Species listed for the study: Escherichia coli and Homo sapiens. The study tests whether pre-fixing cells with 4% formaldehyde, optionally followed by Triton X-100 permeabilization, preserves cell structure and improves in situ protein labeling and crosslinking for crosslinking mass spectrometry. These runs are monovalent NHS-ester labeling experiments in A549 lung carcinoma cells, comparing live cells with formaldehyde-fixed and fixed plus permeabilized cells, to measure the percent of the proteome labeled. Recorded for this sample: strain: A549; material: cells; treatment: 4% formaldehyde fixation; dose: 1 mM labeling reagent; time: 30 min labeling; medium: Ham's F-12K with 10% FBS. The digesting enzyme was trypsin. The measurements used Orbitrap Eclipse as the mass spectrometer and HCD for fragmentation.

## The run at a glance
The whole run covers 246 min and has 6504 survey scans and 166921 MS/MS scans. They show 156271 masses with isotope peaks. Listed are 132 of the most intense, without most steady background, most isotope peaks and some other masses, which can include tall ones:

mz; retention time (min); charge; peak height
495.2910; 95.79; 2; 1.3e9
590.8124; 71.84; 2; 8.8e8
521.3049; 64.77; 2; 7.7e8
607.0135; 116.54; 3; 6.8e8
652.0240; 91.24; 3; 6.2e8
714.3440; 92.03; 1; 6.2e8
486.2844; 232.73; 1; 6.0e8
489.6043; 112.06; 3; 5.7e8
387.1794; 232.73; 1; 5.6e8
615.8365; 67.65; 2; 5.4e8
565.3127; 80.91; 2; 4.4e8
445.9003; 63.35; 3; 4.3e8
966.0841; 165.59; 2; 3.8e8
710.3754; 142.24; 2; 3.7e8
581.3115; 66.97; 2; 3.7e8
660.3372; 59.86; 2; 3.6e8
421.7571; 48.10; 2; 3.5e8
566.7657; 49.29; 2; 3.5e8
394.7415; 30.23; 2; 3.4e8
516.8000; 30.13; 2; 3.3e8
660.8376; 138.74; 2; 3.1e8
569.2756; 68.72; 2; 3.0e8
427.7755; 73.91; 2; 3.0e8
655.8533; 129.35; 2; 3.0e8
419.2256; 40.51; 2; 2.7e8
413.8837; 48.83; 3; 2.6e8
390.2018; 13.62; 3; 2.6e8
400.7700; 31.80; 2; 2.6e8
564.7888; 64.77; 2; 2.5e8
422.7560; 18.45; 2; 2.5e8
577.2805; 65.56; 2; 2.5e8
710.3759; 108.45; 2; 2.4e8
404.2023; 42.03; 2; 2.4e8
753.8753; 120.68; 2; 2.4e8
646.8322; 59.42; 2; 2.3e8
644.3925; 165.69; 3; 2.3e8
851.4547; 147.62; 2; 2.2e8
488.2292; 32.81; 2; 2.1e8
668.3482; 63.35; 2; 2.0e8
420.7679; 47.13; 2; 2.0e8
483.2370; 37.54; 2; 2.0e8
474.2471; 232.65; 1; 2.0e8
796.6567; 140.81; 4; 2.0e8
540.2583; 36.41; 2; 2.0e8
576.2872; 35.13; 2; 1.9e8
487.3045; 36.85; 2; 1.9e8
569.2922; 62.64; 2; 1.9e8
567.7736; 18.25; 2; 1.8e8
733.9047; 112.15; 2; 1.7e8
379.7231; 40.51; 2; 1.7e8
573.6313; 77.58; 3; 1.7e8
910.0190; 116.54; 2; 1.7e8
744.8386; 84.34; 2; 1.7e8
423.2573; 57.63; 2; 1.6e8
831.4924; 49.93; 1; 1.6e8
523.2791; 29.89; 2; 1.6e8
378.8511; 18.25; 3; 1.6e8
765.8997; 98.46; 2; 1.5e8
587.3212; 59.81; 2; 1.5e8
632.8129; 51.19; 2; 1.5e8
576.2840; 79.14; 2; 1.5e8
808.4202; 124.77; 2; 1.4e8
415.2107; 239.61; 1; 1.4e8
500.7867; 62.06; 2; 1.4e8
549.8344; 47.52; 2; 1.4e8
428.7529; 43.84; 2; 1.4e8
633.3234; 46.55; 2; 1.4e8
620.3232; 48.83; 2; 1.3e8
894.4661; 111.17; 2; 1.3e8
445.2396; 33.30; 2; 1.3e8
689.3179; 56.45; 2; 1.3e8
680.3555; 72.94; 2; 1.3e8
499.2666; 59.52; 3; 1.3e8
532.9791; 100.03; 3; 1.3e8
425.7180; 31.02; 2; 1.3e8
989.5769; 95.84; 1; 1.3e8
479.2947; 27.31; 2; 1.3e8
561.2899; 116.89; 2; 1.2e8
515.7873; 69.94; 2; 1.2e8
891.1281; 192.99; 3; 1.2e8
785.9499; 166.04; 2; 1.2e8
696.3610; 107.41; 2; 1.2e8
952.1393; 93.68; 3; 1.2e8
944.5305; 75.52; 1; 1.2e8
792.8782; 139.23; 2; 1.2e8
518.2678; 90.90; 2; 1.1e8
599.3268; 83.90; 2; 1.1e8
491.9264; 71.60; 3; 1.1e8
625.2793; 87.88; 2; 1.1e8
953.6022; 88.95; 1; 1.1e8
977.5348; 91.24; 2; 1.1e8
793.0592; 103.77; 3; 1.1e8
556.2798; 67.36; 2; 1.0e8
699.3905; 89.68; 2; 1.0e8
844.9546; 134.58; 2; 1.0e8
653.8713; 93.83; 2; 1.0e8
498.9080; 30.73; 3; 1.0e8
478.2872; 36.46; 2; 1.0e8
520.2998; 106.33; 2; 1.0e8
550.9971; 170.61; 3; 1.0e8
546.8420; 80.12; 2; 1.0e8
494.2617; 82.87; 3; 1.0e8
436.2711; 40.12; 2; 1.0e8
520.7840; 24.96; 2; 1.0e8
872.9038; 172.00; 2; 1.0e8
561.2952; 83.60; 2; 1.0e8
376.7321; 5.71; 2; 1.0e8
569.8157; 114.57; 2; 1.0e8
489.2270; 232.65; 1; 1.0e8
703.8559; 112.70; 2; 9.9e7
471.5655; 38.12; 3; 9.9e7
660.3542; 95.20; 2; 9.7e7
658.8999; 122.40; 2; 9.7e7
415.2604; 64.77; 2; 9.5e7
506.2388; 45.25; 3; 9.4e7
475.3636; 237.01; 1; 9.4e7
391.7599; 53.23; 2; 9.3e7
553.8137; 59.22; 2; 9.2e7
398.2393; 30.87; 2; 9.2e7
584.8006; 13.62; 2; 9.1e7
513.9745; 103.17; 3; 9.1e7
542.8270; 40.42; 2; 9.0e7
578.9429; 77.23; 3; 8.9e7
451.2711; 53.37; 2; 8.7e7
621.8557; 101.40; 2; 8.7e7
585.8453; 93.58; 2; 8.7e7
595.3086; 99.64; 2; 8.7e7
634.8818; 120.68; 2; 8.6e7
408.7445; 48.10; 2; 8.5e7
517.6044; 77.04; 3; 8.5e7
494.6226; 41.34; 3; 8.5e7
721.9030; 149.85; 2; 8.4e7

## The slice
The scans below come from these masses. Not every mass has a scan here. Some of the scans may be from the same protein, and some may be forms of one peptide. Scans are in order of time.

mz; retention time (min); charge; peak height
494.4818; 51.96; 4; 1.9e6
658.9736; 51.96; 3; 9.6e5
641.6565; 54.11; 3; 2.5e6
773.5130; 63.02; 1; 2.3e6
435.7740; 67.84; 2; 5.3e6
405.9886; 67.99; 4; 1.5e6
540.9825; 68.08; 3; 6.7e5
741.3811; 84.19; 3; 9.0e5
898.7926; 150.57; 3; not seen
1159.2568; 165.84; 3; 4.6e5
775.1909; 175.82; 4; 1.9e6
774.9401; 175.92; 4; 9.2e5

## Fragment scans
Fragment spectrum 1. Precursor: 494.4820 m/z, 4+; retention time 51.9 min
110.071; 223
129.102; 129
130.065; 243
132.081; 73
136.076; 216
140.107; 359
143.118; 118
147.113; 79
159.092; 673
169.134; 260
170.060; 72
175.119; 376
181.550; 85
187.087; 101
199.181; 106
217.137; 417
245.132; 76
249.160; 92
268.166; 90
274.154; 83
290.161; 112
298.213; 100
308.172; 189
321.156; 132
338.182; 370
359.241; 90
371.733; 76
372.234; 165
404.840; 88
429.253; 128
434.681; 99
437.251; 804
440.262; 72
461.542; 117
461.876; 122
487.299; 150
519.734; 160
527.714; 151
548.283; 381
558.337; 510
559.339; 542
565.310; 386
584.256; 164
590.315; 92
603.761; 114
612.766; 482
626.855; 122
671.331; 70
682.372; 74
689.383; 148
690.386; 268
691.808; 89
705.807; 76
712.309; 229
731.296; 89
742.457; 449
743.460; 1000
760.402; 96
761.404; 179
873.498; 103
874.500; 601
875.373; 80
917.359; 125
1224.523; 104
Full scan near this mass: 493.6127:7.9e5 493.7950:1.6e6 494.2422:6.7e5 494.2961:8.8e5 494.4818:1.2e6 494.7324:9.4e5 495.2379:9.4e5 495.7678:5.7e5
Peptide candidates:
1) GLHSENREDEGWQVYR 99%
From: Mitotic interactor and substrate of PLK1 (MISP, Q8IVT2)
Assigned peaks:
110.071; 223 <immonium H>
129.102; 129 <unknown>
130.065; 243 <unknown>
132.081; 73 <unknown>
136.076; 216 <immonium Y>
140.107; 359 <unknown>
143.118; 118 <a2>
147.113; 79 <unknown>
159.092; 673 <immonium W>
169.134; 260 <unknown>
170.060; 72 <unknown>
175.119; 376 <y1>
181.550; 85 <unknown>
187.087; 101 <unknown>
199.181; 106 <unknown>
217.137; 417 <unknown>
245.132; 76 <unknown>
249.160; 92 <unknown>
268.166; 90 <unknown>
274.154; 83 <unknown>
290.161; 112 <b3-H2O>
298.213; 100 <unknown>
308.172; 189 <b3>
321.156; 132 <y2-NH3>
338.182; 370 <y2>
359.241; 90 <unknown>
371.733; 76 <unknown>
372.234; 165 <unknown>
404.840; 88 <unknown>
429.253; 128 <unknown>
434.681; 99 <unknown>
437.251; 804 <y3>
440.262; 72 <unknown>
461.542; 117 <unknown>
461.876; 122 <unknown>
487.299; 150 <unknown>
519.734; 160 <b9++>
527.714; 151 <unknown>
548.283; 381 <y4-NH3>
558.337; 510 <unknown>
559.339; 542 <unknown>
565.310; 386 <y4>
584.256; 164 <b10++>
590.315; 92 <unknown>
603.761; 114 <b11-H2O++>
612.766; 482 <b11++>
626.855; 122 <unknown>
671.331; 70 <unknown>
682.372; 74 <unknown>
689.383; 148 <unknown>
690.386; 268 <unknown>
691.808; 89 <unknown>
705.807; 76 <b12++>
712.309; 229 <unknown>
731.296; 89 <unknown>
742.457; 449 <unknown>
743.460; 1000 <unknown>
760.402; 96 <unknown>
761.404; 179 <unknown>
873.498; 103 <unknown>
874.500; 601 <unknown>
875.373; 80 <unknown>
917.359; 125 <unknown>
1224.523; 104 <b11>

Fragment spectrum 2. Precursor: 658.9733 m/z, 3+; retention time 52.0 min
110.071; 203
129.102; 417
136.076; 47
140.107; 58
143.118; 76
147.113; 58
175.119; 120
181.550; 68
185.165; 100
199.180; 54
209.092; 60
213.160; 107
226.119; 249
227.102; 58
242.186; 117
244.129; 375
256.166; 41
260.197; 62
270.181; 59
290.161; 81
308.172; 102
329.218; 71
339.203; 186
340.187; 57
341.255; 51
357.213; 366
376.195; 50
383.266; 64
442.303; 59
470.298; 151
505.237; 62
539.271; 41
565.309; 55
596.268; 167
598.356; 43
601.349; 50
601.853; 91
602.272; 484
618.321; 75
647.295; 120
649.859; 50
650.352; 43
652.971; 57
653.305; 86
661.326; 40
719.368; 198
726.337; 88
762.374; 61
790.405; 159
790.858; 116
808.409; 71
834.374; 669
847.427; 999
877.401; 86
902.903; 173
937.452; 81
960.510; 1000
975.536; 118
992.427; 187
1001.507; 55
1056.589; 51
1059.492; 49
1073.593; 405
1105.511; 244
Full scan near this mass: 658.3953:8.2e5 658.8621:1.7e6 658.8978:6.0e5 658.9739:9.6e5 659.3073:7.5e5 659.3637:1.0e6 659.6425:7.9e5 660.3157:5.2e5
The same neutral mass as scan 1, at another charge and at about the same time. Recurring here: that scan's b3, y1 and y4.
Peptide candidates:
1) GLHSENREDEGWQVYR 99%
From: Mitotic interactor and substrate of PLK1 (MISP, Q8IVT2)
Assigned peaks:
110.071; 203 <immonium H>
129.102; 417 <unknown>
136.076; 47 <immonium Y>
140.107; 58 <unknown>
143.118; 76 <a2>
147.113; 58 <unknown>
175.119; 120 <y1>
181.550; 68 <unknown>
185.165; 100 <unknown>
199.180; 54 <unknown>
209.092; 60 <unknown>
213.160; 107 <unknown>
226.119; 249 <unknown>
227.102; 58 <unknown>
242.186; 117 <unknown>
244.129; 375 <unknown>
256.166; 41 <unknown>
260.197; 62 <unknown>
270.181; 59 <unknown>
290.161; 81 <b3-H2O>
308.172; 102 <b3>
329.218; 71 <unknown>
339.203; 186 <unknown>
340.187; 57 <unknown>
341.255; 51 <unknown>
357.213; 366 <unknown>
376.195; 50 <y5++>
383.266; 64 <unknown>
442.303; 59 <unknown>
470.298; 151 <unknown>
505.237; 62 <unknown>
539.271; 41 <unknown>
565.309; 55 <y4>
596.268; 167 <unknown>
598.356; 43 <unknown>
601.349; 50 <unknown>
601.853; 91 <unknown>
602.272; 484 <y14+++>
618.321; 75 <unknown>
647.295; 120 <unknown>
649.859; 50 <unknown>
650.352; 43 <unknown>
652.971; 57 <precursor-H2O+++>
653.305; 86 <precursor-H2O+++ isotope>
661.326; 40 <unknown>
719.368; 198 <unknown>
726.337; 88 <y11++>
762.374; 61 <unknown>
790.405; 159 <unknown>
790.858; 116 <y12++>
808.409; 71 <y6>
834.374; 669 <y13++>
847.427; 999 <unknown>
877.401; 86 <unknown>
902.903; 173 <y14++>
937.452; 81 <y7>
960.510; 1000 <unknown>
975.536; 118 <unknown>
992.427; 187 <unknown>
1001.507; 55 <unknown>
1056.589; 51 <unknown>
1059.492; 49 <unknown>
1073.593; 405 <unknown>
1105.511; 244 <unknown>
Probably co-isolated: DKILGATIENSR [z=2] - b2 244.13, b3 357.21, b4 470.30, y4 505.24, b6 598.36, y5 618.32, y6 719.37, y7 790.41, y8 847.43, y9 960.51, y10 1073.59

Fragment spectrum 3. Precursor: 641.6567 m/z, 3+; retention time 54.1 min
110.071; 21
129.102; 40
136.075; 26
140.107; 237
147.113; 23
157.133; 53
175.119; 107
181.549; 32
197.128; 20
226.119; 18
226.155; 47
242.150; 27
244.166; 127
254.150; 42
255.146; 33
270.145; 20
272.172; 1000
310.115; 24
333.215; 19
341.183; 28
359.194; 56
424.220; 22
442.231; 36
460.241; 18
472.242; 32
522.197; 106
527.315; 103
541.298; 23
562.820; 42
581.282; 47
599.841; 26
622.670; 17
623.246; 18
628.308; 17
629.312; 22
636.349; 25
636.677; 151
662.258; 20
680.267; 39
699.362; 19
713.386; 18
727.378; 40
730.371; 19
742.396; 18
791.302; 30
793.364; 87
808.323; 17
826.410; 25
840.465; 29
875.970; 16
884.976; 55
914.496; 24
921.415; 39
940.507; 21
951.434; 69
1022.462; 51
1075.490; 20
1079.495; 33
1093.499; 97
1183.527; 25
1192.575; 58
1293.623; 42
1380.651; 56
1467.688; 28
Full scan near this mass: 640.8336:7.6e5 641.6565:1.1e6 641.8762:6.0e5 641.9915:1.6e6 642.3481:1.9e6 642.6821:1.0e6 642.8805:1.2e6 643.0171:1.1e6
Peptide candidates:
1) K[+56.0262]SSTVATLQGTPDHGDPR 85%
From: Mitotic interactor and substrate of PLK1 (MISP, Q8IVT2)
Assigned peaks:
110.071; 21 <immonium H>
129.102; 40 <unknown>
136.075; 26 <unknown>
140.107; 237 <unknown>
147.113; 23 <unknown>
157.133; 53 <a1>
175.119; 107 <y1>
181.549; 32 <unknown>
197.128; 20 <unknown>
226.119; 18 <unknown>
226.155; 47 <unknown>
242.150; 27 <internal LQ>
244.166; 127 <a2>
254.150; 42 <b2-H2O>
255.146; 33 <y2-NH3>
270.145; 20 <unknown>
272.172; 1000 <y2>
310.115; 24 <internal DHG>
333.215; 19 <unknown>
341.183; 28 <b3-H2O>
359.194; 56 <b3>
424.220; 22 <unknown>
442.231; 36 <b4-H2O>
460.241; 18 <b4>
472.242; 32 <unknown>
522.197; 106 <internal PDHGD>
527.315; 103 <unknown>
541.298; 23 <b5-H2O>
562.820; 42 <unknown>
581.282; 47 <y5>
599.841; 26 <unknown>
622.670; 17 <unknown>
623.246; 18 <unknown>
628.308; 17 <unknown>
629.312; 22 <unknown>
636.349; 25 <unknown>
636.677; 151 <unknown>
662.258; 20 <unknown>
680.267; 39 <unknown>
699.362; 19 <unknown>
713.386; 18 <b7-H2O>
727.378; 40 <unknown>
730.371; 19 <unknown>
742.396; 18 <unknown>
791.302; 30 <unknown>
793.364; 87 <y7>
808.323; 17 <unknown>
826.410; 25 <b16++>
840.465; 29 <unknown>
875.970; 16 <unknown>
884.976; 55 <unknown>
914.496; 24 <unknown>
921.415; 39 <unknown>
940.507; 21 <unknown>
951.434; 69 <y9>
1022.462; 51 <unknown>
1075.490; 20 <unknown>
1079.495; 33 <y10>
1093.499; 97 <unknown>
1183.527; 25 <unknown>
1192.575; 58 <y11>
1293.623; 42 <y12>
1380.651; 56 <unknown>
1467.688; 28 <unknown>

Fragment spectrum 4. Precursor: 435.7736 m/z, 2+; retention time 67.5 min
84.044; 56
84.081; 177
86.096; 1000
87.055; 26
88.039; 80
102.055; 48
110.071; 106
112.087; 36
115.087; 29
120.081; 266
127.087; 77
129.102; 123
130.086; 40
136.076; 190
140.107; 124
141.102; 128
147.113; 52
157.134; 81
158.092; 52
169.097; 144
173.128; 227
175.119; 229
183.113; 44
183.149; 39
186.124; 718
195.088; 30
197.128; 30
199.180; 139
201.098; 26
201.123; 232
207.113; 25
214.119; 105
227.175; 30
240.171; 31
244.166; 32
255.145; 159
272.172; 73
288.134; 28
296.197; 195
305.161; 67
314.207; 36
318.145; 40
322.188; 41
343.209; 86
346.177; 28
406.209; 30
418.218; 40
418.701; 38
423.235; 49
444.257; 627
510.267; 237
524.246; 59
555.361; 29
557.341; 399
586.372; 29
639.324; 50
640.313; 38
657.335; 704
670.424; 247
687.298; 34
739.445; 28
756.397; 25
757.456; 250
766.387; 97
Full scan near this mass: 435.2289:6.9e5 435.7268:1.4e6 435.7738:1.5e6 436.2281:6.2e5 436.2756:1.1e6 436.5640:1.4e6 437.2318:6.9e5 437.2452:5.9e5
Peptide candidates:
1) LSLITAPR 99%
From: Mitotic interactor and substrate of PLK1 (MISP, Q8IVT2)
Assigned peaks:
84.044; 56 <unknown>
84.081; 177 <unknown>
86.096; 1000 <immonium L/I>
87.055; 26 <unknown>
88.039; 80 <unknown>
102.055; 48 <unknown>
110.071; 106 <unknown>
112.087; 36 <immonium R-NH3>
115.087; 29 <unknown>
120.081; 266 <unknown>
127.087; 77 <unknown>
129.102; 123 <unknown>
130.086; 40 <unknown>
136.076; 190 <unknown>
140.107; 124 <unknown>
141.102; 128 <internal AP-CO>
147.113; 52 <unknown>
157.134; 81 <unknown>
158.092; 52 <y1-NH3>
169.097; 144 <internal AP>
173.128; 227 <a2>
175.119; 229 <y1>
183.113; 44 <b2-H2O>
183.149; 39 <unknown>
186.124; 718 <unknown>
195.088; 30 <unknown>
197.128; 30 <unknown>
199.180; 139 <internal LI-CO>
201.098; 26 <unknown>
201.123; 232 <b2>
207.113; 25 <unknown>
214.119; 105 <y4-NH3++>
227.175; 30 <internal LI>
240.171; 31 <unknown>
244.166; 32 <unknown>
255.145; 159 <y2-NH3>
272.172; 73 <y2>
288.134; 28 <unknown>
296.197; 195 <b3-H2O>
305.161; 67 <unknown>
314.207; 36 <b3>
318.145; 40 <unknown>
322.188; 41 <unknown>
343.209; 86 <y3>
346.177; 28 <unknown>
406.209; 30 <unknown>
418.218; 40 <unknown>
418.701; 38 <unknown>
423.235; 49 <unknown>
444.257; 627 <y4>
510.267; 237 <unknown>
524.246; 59 <unknown>
555.361; 29 <unknown>
557.341; 399 <y5>
586.372; 29 <unknown>
639.324; 50 <unknown>
640.313; 38 <unknown>
657.335; 704 <unknown>
670.424; 247 <y6>
687.298; 34 <unknown>
739.445; 28 <y7-H2O>
756.397; 25 <unknown>
757.456; 250 <y7>
766.387; 97 <unknown>

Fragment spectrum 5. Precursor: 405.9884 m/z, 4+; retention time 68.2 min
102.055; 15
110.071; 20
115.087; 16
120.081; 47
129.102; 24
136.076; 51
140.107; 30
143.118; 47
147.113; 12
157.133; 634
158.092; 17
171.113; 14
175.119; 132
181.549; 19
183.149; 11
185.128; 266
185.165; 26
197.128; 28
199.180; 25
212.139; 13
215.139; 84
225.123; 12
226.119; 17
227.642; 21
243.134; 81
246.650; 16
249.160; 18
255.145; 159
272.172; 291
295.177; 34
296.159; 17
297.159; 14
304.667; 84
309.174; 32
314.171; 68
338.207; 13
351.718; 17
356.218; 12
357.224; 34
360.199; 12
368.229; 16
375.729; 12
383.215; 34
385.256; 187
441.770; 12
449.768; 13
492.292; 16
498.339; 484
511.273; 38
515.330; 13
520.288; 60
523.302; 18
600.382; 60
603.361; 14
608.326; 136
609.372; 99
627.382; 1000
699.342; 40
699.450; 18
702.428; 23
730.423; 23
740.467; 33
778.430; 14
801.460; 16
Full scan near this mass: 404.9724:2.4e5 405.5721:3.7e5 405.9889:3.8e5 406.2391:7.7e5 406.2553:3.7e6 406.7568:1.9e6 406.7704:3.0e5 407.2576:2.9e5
Peptide candidates:
1) VTRYPILGIPQAHR 90%
From: Mitotic interactor and substrate of PLK1 (MISP, Q8IVT2)
Assigned peaks:
102.055; 15 <unknown>
110.071; 20 <immonium H>
115.087; 16 <unknown>
120.081; 47 <unknown>
129.102; 24 <unknown>
136.076; 51 <immonium Y>
140.107; 30 <unknown>
143.118; 47 <unknown>
147.113; 12 <unknown>
157.133; 634 <unknown>
158.092; 17 <y1-NH3>
171.113; 14 <unknown>
175.119; 132 <y1>
181.549; 19 <unknown>
183.149; 11 <unknown>
185.128; 266 <unknown>
185.165; 26 <unknown>
197.128; 28 <unknown>
199.180; 25 <unknown>
212.139; 13 <unknown>
215.139; 84 <unknown>
225.123; 12 <unknown>
226.119; 17 <unknown>
227.642; 21 <unknown>
243.134; 81 <unknown>
246.650; 16 <unknown>
249.160; 18 <unknown>
255.145; 159 <unknown>
272.172; 291 <unknown>
295.177; 34 <unknown>
296.159; 17 <unknown>
297.159; 14 <unknown>
304.667; 84 <y5++>
309.174; 32 <b5++>
314.171; 68 <unknown>
338.207; 13 <unknown>
351.718; 17 <unknown>
356.218; 12 <unknown>
357.224; 34 <b3>
360.199; 12 <unknown>
368.229; 16 <unknown>
375.729; 12 <unknown>
383.215; 34 <y3>
385.256; 187 <unknown>
441.770; 12 <unknown>
449.768; 13 <unknown>
492.292; 16 <a4>
498.339; 484 <unknown>
511.273; 38 <y4>
515.330; 13 <unknown>
520.288; 60 <b4>
523.302; 18 <unknown>
600.382; 60 <unknown>
603.361; 14 <unknown>
608.326; 136 <y5>
609.372; 99 <unknown>
627.382; 1000 <unknown>
699.342; 40 <unknown>
699.450; 18 <unknown>
702.428; 23 <a6>
730.423; 23 <b6>
740.467; 33 <unknown>
778.430; 14 <y7>
801.460; 16 <unknown>

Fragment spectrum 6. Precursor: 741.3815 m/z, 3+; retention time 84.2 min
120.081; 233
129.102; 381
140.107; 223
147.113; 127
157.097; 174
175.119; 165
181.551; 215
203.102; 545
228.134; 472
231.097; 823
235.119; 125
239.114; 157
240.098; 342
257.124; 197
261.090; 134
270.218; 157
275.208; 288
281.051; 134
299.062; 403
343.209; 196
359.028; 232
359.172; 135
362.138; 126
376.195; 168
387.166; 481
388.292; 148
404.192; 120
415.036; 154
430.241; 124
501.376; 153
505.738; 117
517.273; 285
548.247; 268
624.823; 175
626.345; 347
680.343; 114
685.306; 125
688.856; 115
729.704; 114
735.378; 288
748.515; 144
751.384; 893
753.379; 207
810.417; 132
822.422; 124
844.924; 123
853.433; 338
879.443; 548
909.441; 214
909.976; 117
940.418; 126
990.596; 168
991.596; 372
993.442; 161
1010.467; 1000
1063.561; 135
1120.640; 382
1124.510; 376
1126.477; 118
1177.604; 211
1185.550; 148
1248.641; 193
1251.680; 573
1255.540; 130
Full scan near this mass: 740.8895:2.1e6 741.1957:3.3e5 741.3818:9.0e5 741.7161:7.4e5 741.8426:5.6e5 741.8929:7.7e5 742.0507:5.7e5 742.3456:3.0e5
Peptide candidates:
1) QQFLSLEQANK[+56.0262]GAPHSSPAR 90%
From: Mitotic interactor and substrate of PLK1 (MISP, Q8IVT2)
Assigned peaks:
120.081; 233 <immonium F>
129.102; 381 <unknown>
140.107; 223 <unknown>
147.113; 127 <unknown>
157.097; 174 <unknown>
175.119; 165 <y1>
181.551; 215 <unknown>
203.102; 545 <unknown>
228.134; 472 <unknown>
231.097; 823 <unknown>
235.119; 125 <unknown>
239.114; 157 <b2-H2O>
240.098; 342 <b2-NH3>
257.124; 197 <b2>
261.090; 134 <unknown>
270.218; 157 <unknown>
275.208; 288 <unknown>
281.051; 134 <unknown>
299.062; 403 <unknown>
343.209; 196 <y3>
359.028; 232 <unknown>
359.172; 135 <unknown>
362.138; 126 <unknown>
376.195; 168 <y7++>
387.166; 481 <b3-NH3>
388.292; 148 <unknown>
404.192; 120 <b3>
415.036; 154 <unknown>
430.241; 124 <y4>
501.376; 153 <unknown>
505.738; 117 <unknown>
517.273; 285 <b4>
548.247; 268 <unknown>
624.823; 175 <y12++>
626.345; 347 <unknown>
680.343; 114 <y13-NH3++>
685.306; 125 <unknown>
688.856; 115 <y13++>
729.704; 114 <unknown>
735.378; 288 <precursor-H2O+++>
748.515; 144 <unknown>
751.384; 893 <y7>
753.379; 207 <y14++>
810.417; 132 <unknown>
822.422; 124 <y8>
844.924; 123 <b15-NH3++>
853.433; 338 <b15++>
879.443; 548 <y9>
909.441; 214 <unknown>
909.976; 117 <y17++>
940.418; 126 <unknown>
990.596; 168 <unknown>
991.596; 372 <unknown>
993.442; 161 <unknown>
1010.467; 1000 <unknown>
1063.561; 135 <y10>
1120.640; 382 <unknown>
1124.510; 376 <unknown>
1126.477; 118 <unknown>
1177.604; 211 <y11>
1185.550; 148 <unknown>
1248.641; 193 <y12>
1251.680; 573 <unknown>
1255.540; 130 <unknown>

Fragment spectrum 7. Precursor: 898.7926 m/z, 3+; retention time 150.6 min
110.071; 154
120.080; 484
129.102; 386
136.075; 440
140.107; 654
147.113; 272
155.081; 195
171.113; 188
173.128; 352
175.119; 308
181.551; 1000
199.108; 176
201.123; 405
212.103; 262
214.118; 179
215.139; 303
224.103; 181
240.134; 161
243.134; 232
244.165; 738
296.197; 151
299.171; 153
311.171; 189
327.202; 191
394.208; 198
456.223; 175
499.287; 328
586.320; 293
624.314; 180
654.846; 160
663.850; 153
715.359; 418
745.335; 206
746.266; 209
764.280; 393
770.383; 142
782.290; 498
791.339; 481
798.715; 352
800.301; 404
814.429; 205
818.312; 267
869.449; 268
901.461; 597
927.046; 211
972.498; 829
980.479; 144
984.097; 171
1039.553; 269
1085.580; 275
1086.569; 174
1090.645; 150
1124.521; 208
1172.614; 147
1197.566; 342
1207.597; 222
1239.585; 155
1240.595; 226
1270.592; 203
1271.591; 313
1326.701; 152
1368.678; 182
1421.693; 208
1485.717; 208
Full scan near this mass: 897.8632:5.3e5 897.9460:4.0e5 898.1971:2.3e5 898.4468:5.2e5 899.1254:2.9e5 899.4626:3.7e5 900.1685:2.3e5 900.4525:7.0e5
Peptide candidates:
1) AVPTWASVQVVDDPGSLASVESPGTPK 99%
From: Mitotic interactor and substrate of PLK1 (MISP, Q8IVT2)
Assigned peaks:
110.071; 154 <unknown>
120.080; 484 <unknown>
129.102; 386 <y1-H2O>
136.075; 440 <unknown>
140.107; 654 <unknown>
147.113; 272 <y1>
155.081; 195 <unknown>
171.113; 188 <b2>
173.128; 352 <unknown>
175.119; 308 <unknown>
181.551; 1000 <unknown>
199.108; 176 <unknown>
201.123; 405 <unknown>
212.103; 262 <unknown>
214.118; 179 <unknown>
215.139; 303 <unknown>
224.103; 181 <unknown>
240.134; 161 <unknown>
243.134; 232 <unknown>
244.165; 738 <y2>
296.197; 151 <unknown>
299.171; 153 <unknown>
311.171; 189 <unknown>
327.202; 191 <y3-H2O>
394.208; 198 <unknown>
456.223; 175 <internal PTWA>
499.287; 328 <y5>
586.320; 293 <y6>
624.314; 180 <unknown>
654.846; 160 <y14-H2O++>
663.850; 153 <y14++>
715.359; 418 <y7>
745.335; 206 <unknown>
746.266; 209 <unknown>
764.280; 393 <unknown>
770.383; 142 <unknown>
782.290; 498 <unknown>
791.339; 481 <unknown>
798.715; 352 <unknown>
800.301; 404 <unknown>
814.429; 205 <y8>
818.312; 267 <unknown>
869.449; 268 <unknown>
901.461; 597 <y9>
927.046; 211 <unknown>
972.498; 829 <y10>
980.479; 144 <unknown>
984.097; 171 <unknown>
1039.553; 269 <b10>
1085.580; 275 <y11>
1086.569; 174 <unknown>
1090.645; 150 <unknown>
1124.521; 208 <unknown>
1172.614; 147 <y12>
1197.566; 342 <unknown>
1207.597; 222 <unknown>
1239.585; 155 <unknown>
1240.595; 226 <unknown>
1270.592; 203 <unknown>
1271.591; 313 <unknown>
1326.701; 152 <unknown>
1368.678; 182 <b13>
1421.693; 208 <unknown>
1485.717; 208 <unknown>

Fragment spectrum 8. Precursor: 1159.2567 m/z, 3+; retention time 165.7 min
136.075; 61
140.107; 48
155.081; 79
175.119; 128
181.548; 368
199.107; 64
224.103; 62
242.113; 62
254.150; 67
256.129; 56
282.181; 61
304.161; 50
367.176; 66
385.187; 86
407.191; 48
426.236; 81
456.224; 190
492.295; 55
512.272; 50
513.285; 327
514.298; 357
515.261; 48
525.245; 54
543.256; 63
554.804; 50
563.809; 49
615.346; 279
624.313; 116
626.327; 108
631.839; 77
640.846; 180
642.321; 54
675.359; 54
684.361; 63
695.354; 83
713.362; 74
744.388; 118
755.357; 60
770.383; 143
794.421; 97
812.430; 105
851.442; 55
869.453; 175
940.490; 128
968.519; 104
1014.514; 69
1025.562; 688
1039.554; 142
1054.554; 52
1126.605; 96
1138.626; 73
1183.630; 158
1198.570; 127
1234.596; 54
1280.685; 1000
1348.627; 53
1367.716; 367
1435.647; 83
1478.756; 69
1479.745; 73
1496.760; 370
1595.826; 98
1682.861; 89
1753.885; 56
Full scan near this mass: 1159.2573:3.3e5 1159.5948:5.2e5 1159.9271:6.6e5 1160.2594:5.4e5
Compared with scan 7, the neutral mass is about 781.39 Da heavier. Shared peaks include that scan's b10. Moved by the same mass: scan 7's y2 to 1025.56 (y8 here), y5 to 1280.69 (y11 here), y6 to 1367.72 (y12 here), y7 to 1496.76 (y13 here), y8 to 1595.83 (y14 here).
Peptide candidates:
1) AVPTWASVQVVDDPGSLASVESPGTPK[+56.0262]ETPIER 90%
From: Mitotic interactor and substrate of PLK1 (MISP, Q8IVT2)
Assigned peaks:
136.075; 61 <unknown>
140.107; 48 <unknown>
155.081; 79 <internal PG>
175.119; 128 <y1>
181.548; 368 <unknown>
199.107; 64 <internal PT>
224.103; 62 <internal PGS-H2O>
242.113; 62 <internal PGS>
254.150; 67 <unknown>
256.129; 56 <internal PGT>
282.181; 61 <internal PK[+56.0262]>
304.161; 50 <y2>
367.176; 66 <internal PTW-H2O>
385.187; 86 <internal PTW>
407.191; 48 <unknown>
426.236; 81 <internal PGSLA>
456.224; 190 <internal PTWA>
492.295; 55 <unknown>
512.272; 50 <internal TPK[+56.0262]E>
513.285; 327 <y8++>
514.298; 357 <y4>
515.261; 48 <unknown>
525.245; 54 <unknown>
543.256; 63 <internal PTWAS>
554.804; 50 <y9-H2O++>
563.809; 49 <y9++>
615.346; 279 <y5>
624.313; 116 <unknown>
626.327; 108 <b6>
631.839; 77 <y11-H2O++>
640.846; 180 <y11++>
642.321; 54 <internal PTWASV>
675.359; 54 <y12-H2O++>
684.361; 63 <y12++>
695.354; 83 <b7-H2O>
713.362; 74 <b7>
744.388; 118 <y6>
755.357; 60 <unknown>
770.383; 143 <unknown>
794.421; 97 <b8-H2O>
812.430; 105 <b8>
851.442; 55 <unknown>
869.453; 175 <unknown>
940.490; 128 <b9>
968.519; 104 <unknown>
1014.514; 69 <unknown>
1025.562; 688 <y8>
1039.554; 142 <b10>
1054.554; 52 <y20++>
1126.605; 96 <y9>
1138.626; 73 <b11>
1183.630; 158 <y10>
1198.570; 127 <unknown>
1234.596; 54 <unknown>
1280.685; 1000 <y11>
1348.627; 53 <unknown>
1367.716; 367 <y12>
1435.647; 83 <unknown>
1478.756; 69 <y13-H2O>
1479.745; 73 <y13-NH3>
1496.760; 370 <y13>
1595.826; 98 <y14>
1682.861; 89 <y15>
1753.885; 56 <y16>

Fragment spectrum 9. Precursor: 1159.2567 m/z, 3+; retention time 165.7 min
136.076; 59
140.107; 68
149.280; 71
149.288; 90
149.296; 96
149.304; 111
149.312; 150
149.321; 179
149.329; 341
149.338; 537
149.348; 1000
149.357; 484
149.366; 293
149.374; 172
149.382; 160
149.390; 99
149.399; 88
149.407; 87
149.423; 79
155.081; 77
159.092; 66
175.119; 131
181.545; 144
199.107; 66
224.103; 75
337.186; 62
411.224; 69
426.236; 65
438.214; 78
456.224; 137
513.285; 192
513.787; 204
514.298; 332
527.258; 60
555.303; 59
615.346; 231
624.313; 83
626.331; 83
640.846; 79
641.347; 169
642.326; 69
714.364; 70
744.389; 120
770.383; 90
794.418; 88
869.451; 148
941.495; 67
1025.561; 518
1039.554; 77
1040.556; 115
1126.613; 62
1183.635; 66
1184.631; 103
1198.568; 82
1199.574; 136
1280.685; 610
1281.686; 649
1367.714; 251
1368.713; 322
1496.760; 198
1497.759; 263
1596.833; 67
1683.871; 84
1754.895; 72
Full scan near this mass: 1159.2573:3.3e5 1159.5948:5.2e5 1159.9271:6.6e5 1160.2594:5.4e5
Peptide candidates:
1) AVPTWASVQVVDDPGSLASVESPGTPK[+56.0262]ETPIER 40%
From: Mitotic interactor and substrate of PLK1 (MISP, Q8IVT2), if the peptide is right
Assigned peaks:
136.076; 59 <unknown>
140.107; 68 <unknown>
149.280; 71 <unknown>
149.288; 90 <unknown>
149.296; 96 <unknown>
149.304; 111 <unknown>
149.312; 150 <unknown>
149.321; 179 <unknown>
149.329; 341 <unknown>
149.338; 537 <unknown>
149.348; 1000 <unknown>
149.357; 484 <unknown>
149.366; 293 <unknown>
149.374; 172 <unknown>
149.382; 160 <unknown>
149.390; 99 <unknown>
149.399; 88 <unknown>
149.407; 87 <unknown>
149.423; 79 <unknown>
155.081; 77 <unknown>
159.092; 66 <immonium W>
175.119; 131 <y1>
181.545; 144 <unknown>
199.107; 66 <unknown>
224.103; 75 <unknown>
337.186; 62 <unknown>
411.224; 69 <internal PK[+56.0262]E>
426.236; 65 <internal PGSLA>
438.214; 78 <unknown>
456.224; 137 <internal PTWA>
513.285; 192 <y8++>
513.787; 204 <y8++ isotope>
514.298; 332 <y4>
527.258; 60 <unknown>
555.303; 59 <unknown>
615.346; 231 <y5>
624.313; 83 <unknown>
626.331; 83 <b6>
640.846; 79 <y11++>
641.347; 169 <unknown>
642.326; 69 <internal PTWASV>
714.364; 70 <unknown>
744.389; 120 <y6>
770.383; 90 <unknown>
794.418; 88 <b8-H2O>
869.451; 148 <unknown>
941.495; 67 <unknown>
1025.561; 518 <y8>
1039.554; 77 <b10>
1040.556; 115 <unknown>
1126.613; 62 <y9>
1183.635; 66 <y10>
1184.631; 103 <unknown>
1198.568; 82 <unknown>
1199.574; 136 <unknown>
1280.685; 610 <y11>
1281.686; 649 <y11 isotope>
1367.714; 251 <y12>
1368.713; 322 <y12 isotope>
1496.760; 198 <y13>
1497.759; 263 <y13 isotope>
1596.833; 67 <unknown>
1683.871; 84 <unknown>
1754.895; 72 <unknown>

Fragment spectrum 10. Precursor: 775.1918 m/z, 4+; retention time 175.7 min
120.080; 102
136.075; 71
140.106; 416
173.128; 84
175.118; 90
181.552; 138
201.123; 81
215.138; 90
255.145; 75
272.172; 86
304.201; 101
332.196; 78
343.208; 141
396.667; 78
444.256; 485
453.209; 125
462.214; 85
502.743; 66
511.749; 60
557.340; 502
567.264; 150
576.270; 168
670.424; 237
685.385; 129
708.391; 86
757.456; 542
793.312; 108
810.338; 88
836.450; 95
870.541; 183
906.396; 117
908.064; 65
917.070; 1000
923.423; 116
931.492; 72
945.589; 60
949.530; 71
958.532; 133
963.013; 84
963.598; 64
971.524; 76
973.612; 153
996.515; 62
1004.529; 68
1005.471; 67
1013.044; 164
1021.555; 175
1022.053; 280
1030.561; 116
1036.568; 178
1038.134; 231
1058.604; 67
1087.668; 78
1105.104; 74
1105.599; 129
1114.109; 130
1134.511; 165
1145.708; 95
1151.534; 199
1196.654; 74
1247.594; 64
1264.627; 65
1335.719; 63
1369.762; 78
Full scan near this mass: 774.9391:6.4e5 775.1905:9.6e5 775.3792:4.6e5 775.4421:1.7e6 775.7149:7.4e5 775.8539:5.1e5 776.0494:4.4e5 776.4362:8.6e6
Peptide candidates:
1) QATDHQELVEIPTRPLLTK[+56.0262]LSLITAPR picked at isotope +1 90%
From: Mitotic interactor and substrate of PLK1 (MISP, Q8IVT2)
Assigned peaks:
120.080; 102 <unknown>
136.075; 71 <unknown>
140.106; 416 <unknown>
173.128; 84 <internal LS-CO>
175.118; 90 <y1>
181.552; 138 <unknown>
201.123; 81 <internal LS>
215.138; 90 <internal LT>
255.145; 75 <y2-NH3>
272.172; 86 <y2>
304.201; 101 <unknown>
332.196; 78 <unknown>
343.208; 141 <y3>
396.667; 78 <b7-H2O++>
444.256; 485 <y4>
453.209; 125 <b8-H2O++>
462.214; 85 <b8++>
502.743; 66 <b9-H2O++>
511.749; 60 <b9++>
557.340; 502 <y5>
567.264; 150 <b10-H2O++>
576.270; 168 <b10++>
670.424; 237 <y6>
685.385; 129 <unknown>
708.391; 86 <unknown>
757.456; 542 <y7>
793.312; 108 <b7-NH3>
810.338; 88 <b7>
836.450; 95 <unknown>
870.541; 183 <y8>
906.396; 117 <b8-NH3>
908.064; 65 <y16-H2O++>
917.070; 1000 <y16++>
923.423; 116 <b8>
931.492; 72 <unknown>
945.589; 60 <unknown>
949.530; 71 <unknown>
958.532; 133 <unknown>
963.013; 84 <b17-NH3++>
963.598; 64 <unknown>
971.524; 76 <b17++>
973.612; 153 <y17++>
996.515; 62 <unknown>
1004.529; 68 <unknown>
1005.471; 67 <b9-NH3>
1013.044; 164 <b18-H2O++>
1021.555; 175 <unknown>
1022.053; 280 <b18++>
1030.561; 116 <unknown>
1036.568; 178 <unknown>
1038.134; 231 <y18++>
1058.604; 67 <unknown>
1087.668; 78 <y19++>
1105.104; 74 <b19-H2O++>
1105.599; 129 <b19-NH3++>
1114.109; 130 <b19++>
1134.511; 165 <b10-NH3>
1145.708; 95 <unknown>
1151.534; 199 <b10>
1196.654; 74 <unknown>
1247.594; 64 <b11-NH3>
1264.627; 65 <b11>
1335.719; 63 <unknown>
1369.762; 78 <unknown>

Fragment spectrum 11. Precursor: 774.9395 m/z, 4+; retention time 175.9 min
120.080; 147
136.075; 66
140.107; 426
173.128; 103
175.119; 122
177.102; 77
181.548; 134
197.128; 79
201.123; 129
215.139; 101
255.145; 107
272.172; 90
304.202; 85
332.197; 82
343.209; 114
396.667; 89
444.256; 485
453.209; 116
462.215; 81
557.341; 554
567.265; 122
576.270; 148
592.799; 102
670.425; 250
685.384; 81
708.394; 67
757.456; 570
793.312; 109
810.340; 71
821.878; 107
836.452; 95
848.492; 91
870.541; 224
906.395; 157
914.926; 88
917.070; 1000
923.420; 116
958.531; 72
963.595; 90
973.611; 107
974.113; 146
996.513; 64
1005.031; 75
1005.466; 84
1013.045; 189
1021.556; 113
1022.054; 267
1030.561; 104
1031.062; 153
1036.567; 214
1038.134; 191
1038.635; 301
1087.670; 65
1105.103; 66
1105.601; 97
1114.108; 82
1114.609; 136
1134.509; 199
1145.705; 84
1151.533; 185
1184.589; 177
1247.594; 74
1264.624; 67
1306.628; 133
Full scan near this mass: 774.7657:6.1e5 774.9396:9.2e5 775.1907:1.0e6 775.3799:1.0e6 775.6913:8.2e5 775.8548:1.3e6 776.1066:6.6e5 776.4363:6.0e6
Compared with scan 4, this peptide measures about 2226.20 Da heavier. Shared peaks include scan 4's y1, y2, y3, y4, y5, y6 and y7.
Peptide candidates:
1) QATDHQELVEIPTRPLLTK[+56.0262]LSLITAPR 90%
From: Mitotic interactor and substrate of PLK1 (MISP, Q8IVT2)
Assigned peaks:
120.080; 147 <unknown>
136.075; 66 <unknown>
140.107; 426 <unknown>
173.128; 103 <internal LS-CO>
175.119; 122 <y1>
177.102; 77 <unknown>
181.548; 134 <unknown>
197.128; 79 <internal LT-H2O>
201.123; 129 <internal LS>
215.139; 101 <internal LT>
255.145; 107 <y2-NH3>
272.172; 90 <y2>
304.202; 85 <unknown>
332.197; 82 <unknown>
343.209; 114 <y3>
396.667; 89 <b7-H2O++>
444.256; 485 <y4>
453.209; 116 <b8-H2O++>
462.215; 81 <b8++>
557.341; 554 <y5>
567.265; 122 <b10-H2O++>
576.270; 148 <b10++>
592.799; 102 <unknown>
670.425; 250 <y6>
685.384; 81 <unknown>
708.394; 67 <unknown>
757.456; 570 <y7>
793.312; 109 <b7-NH3>
810.340; 71 <b7>
821.878; 107 <unknown>
836.452; 95 <unknown>
848.492; 91 <unknown>
870.541; 224 <y8>
906.395; 157 <b8-NH3>
914.926; 88 <unknown>
917.070; 1000 <y16++>
923.420; 116 <b8>
958.531; 72 <unknown>
963.595; 90 <unknown>
973.611; 107 <y17++>
974.113; 146 <y17++ isotope>
996.513; 64 <unknown>
1005.031; 75 <unknown>
1005.466; 84 <b9-NH3>
1013.045; 189 <b18-H2O++>
1021.556; 113 <unknown>
1022.054; 267 <b18++>
1030.561; 104 <unknown>
1031.062; 153 <unknown>
1036.567; 214 <unknown>
1038.134; 191 <y18++>
1038.635; 301 <y18++ isotope>
1087.670; 65 <y19++>
1105.103; 66 <b19-H2O++>
1105.601; 97 <b19-NH3++>
1114.108; 82 <b19++>
1114.609; 136 <b19++ isotope>
1134.509; 199 <b10-NH3>
1145.705; 84 <unknown>
1151.533; 185 <b10>
1184.589; 177 <unknown>
1247.594; 74 <b11-NH3>
1264.624; 67 <b11>
1306.628; 133 <unknown>

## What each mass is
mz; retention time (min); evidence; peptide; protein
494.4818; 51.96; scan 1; GLHSENREDEGWQVYR; MISP
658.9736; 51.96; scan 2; GLHSENREDEGWQVYR; MISP
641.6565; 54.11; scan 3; K[+56.0262]SSTVATLQGTPDHGDPR; MISP
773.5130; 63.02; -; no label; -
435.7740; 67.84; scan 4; LSLITAPR; MISP
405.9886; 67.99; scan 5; VTRYPILGIPQAHR; MISP
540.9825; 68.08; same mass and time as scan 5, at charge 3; VTRYPILGIPQAHR; MISP
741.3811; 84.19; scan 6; QQFLSLEQANK[+56.0262]GAPHSSPAR; MISP
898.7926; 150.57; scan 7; AVPTWASVQVVDDPGSLASVESPGTPK; MISP
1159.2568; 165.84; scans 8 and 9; AVPTWASVQVVDDPGSLASVESPGTPK[+56.0262]ETPIER; MISP
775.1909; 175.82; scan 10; QATDHQELVEIPTRPLLTK[+56.0262]LSLITAPR picked at isotope +1; MISP
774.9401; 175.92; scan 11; QATDHQELVEIPTRPLLTK[+56.0262]LSLITAPR; MISP

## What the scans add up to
- Scans 1, 2, 3, 4, 5, 6, 7, 8, 10 and 11: 8 peptides of Mitotic interactor and substrate of PLK1 (MISP, Q8IVT2). These scans cover residues 4-17, 81-96, 154-171, 198-217, 263-295 and 315-341 of its 679 residues. Scan 9 may belong here too.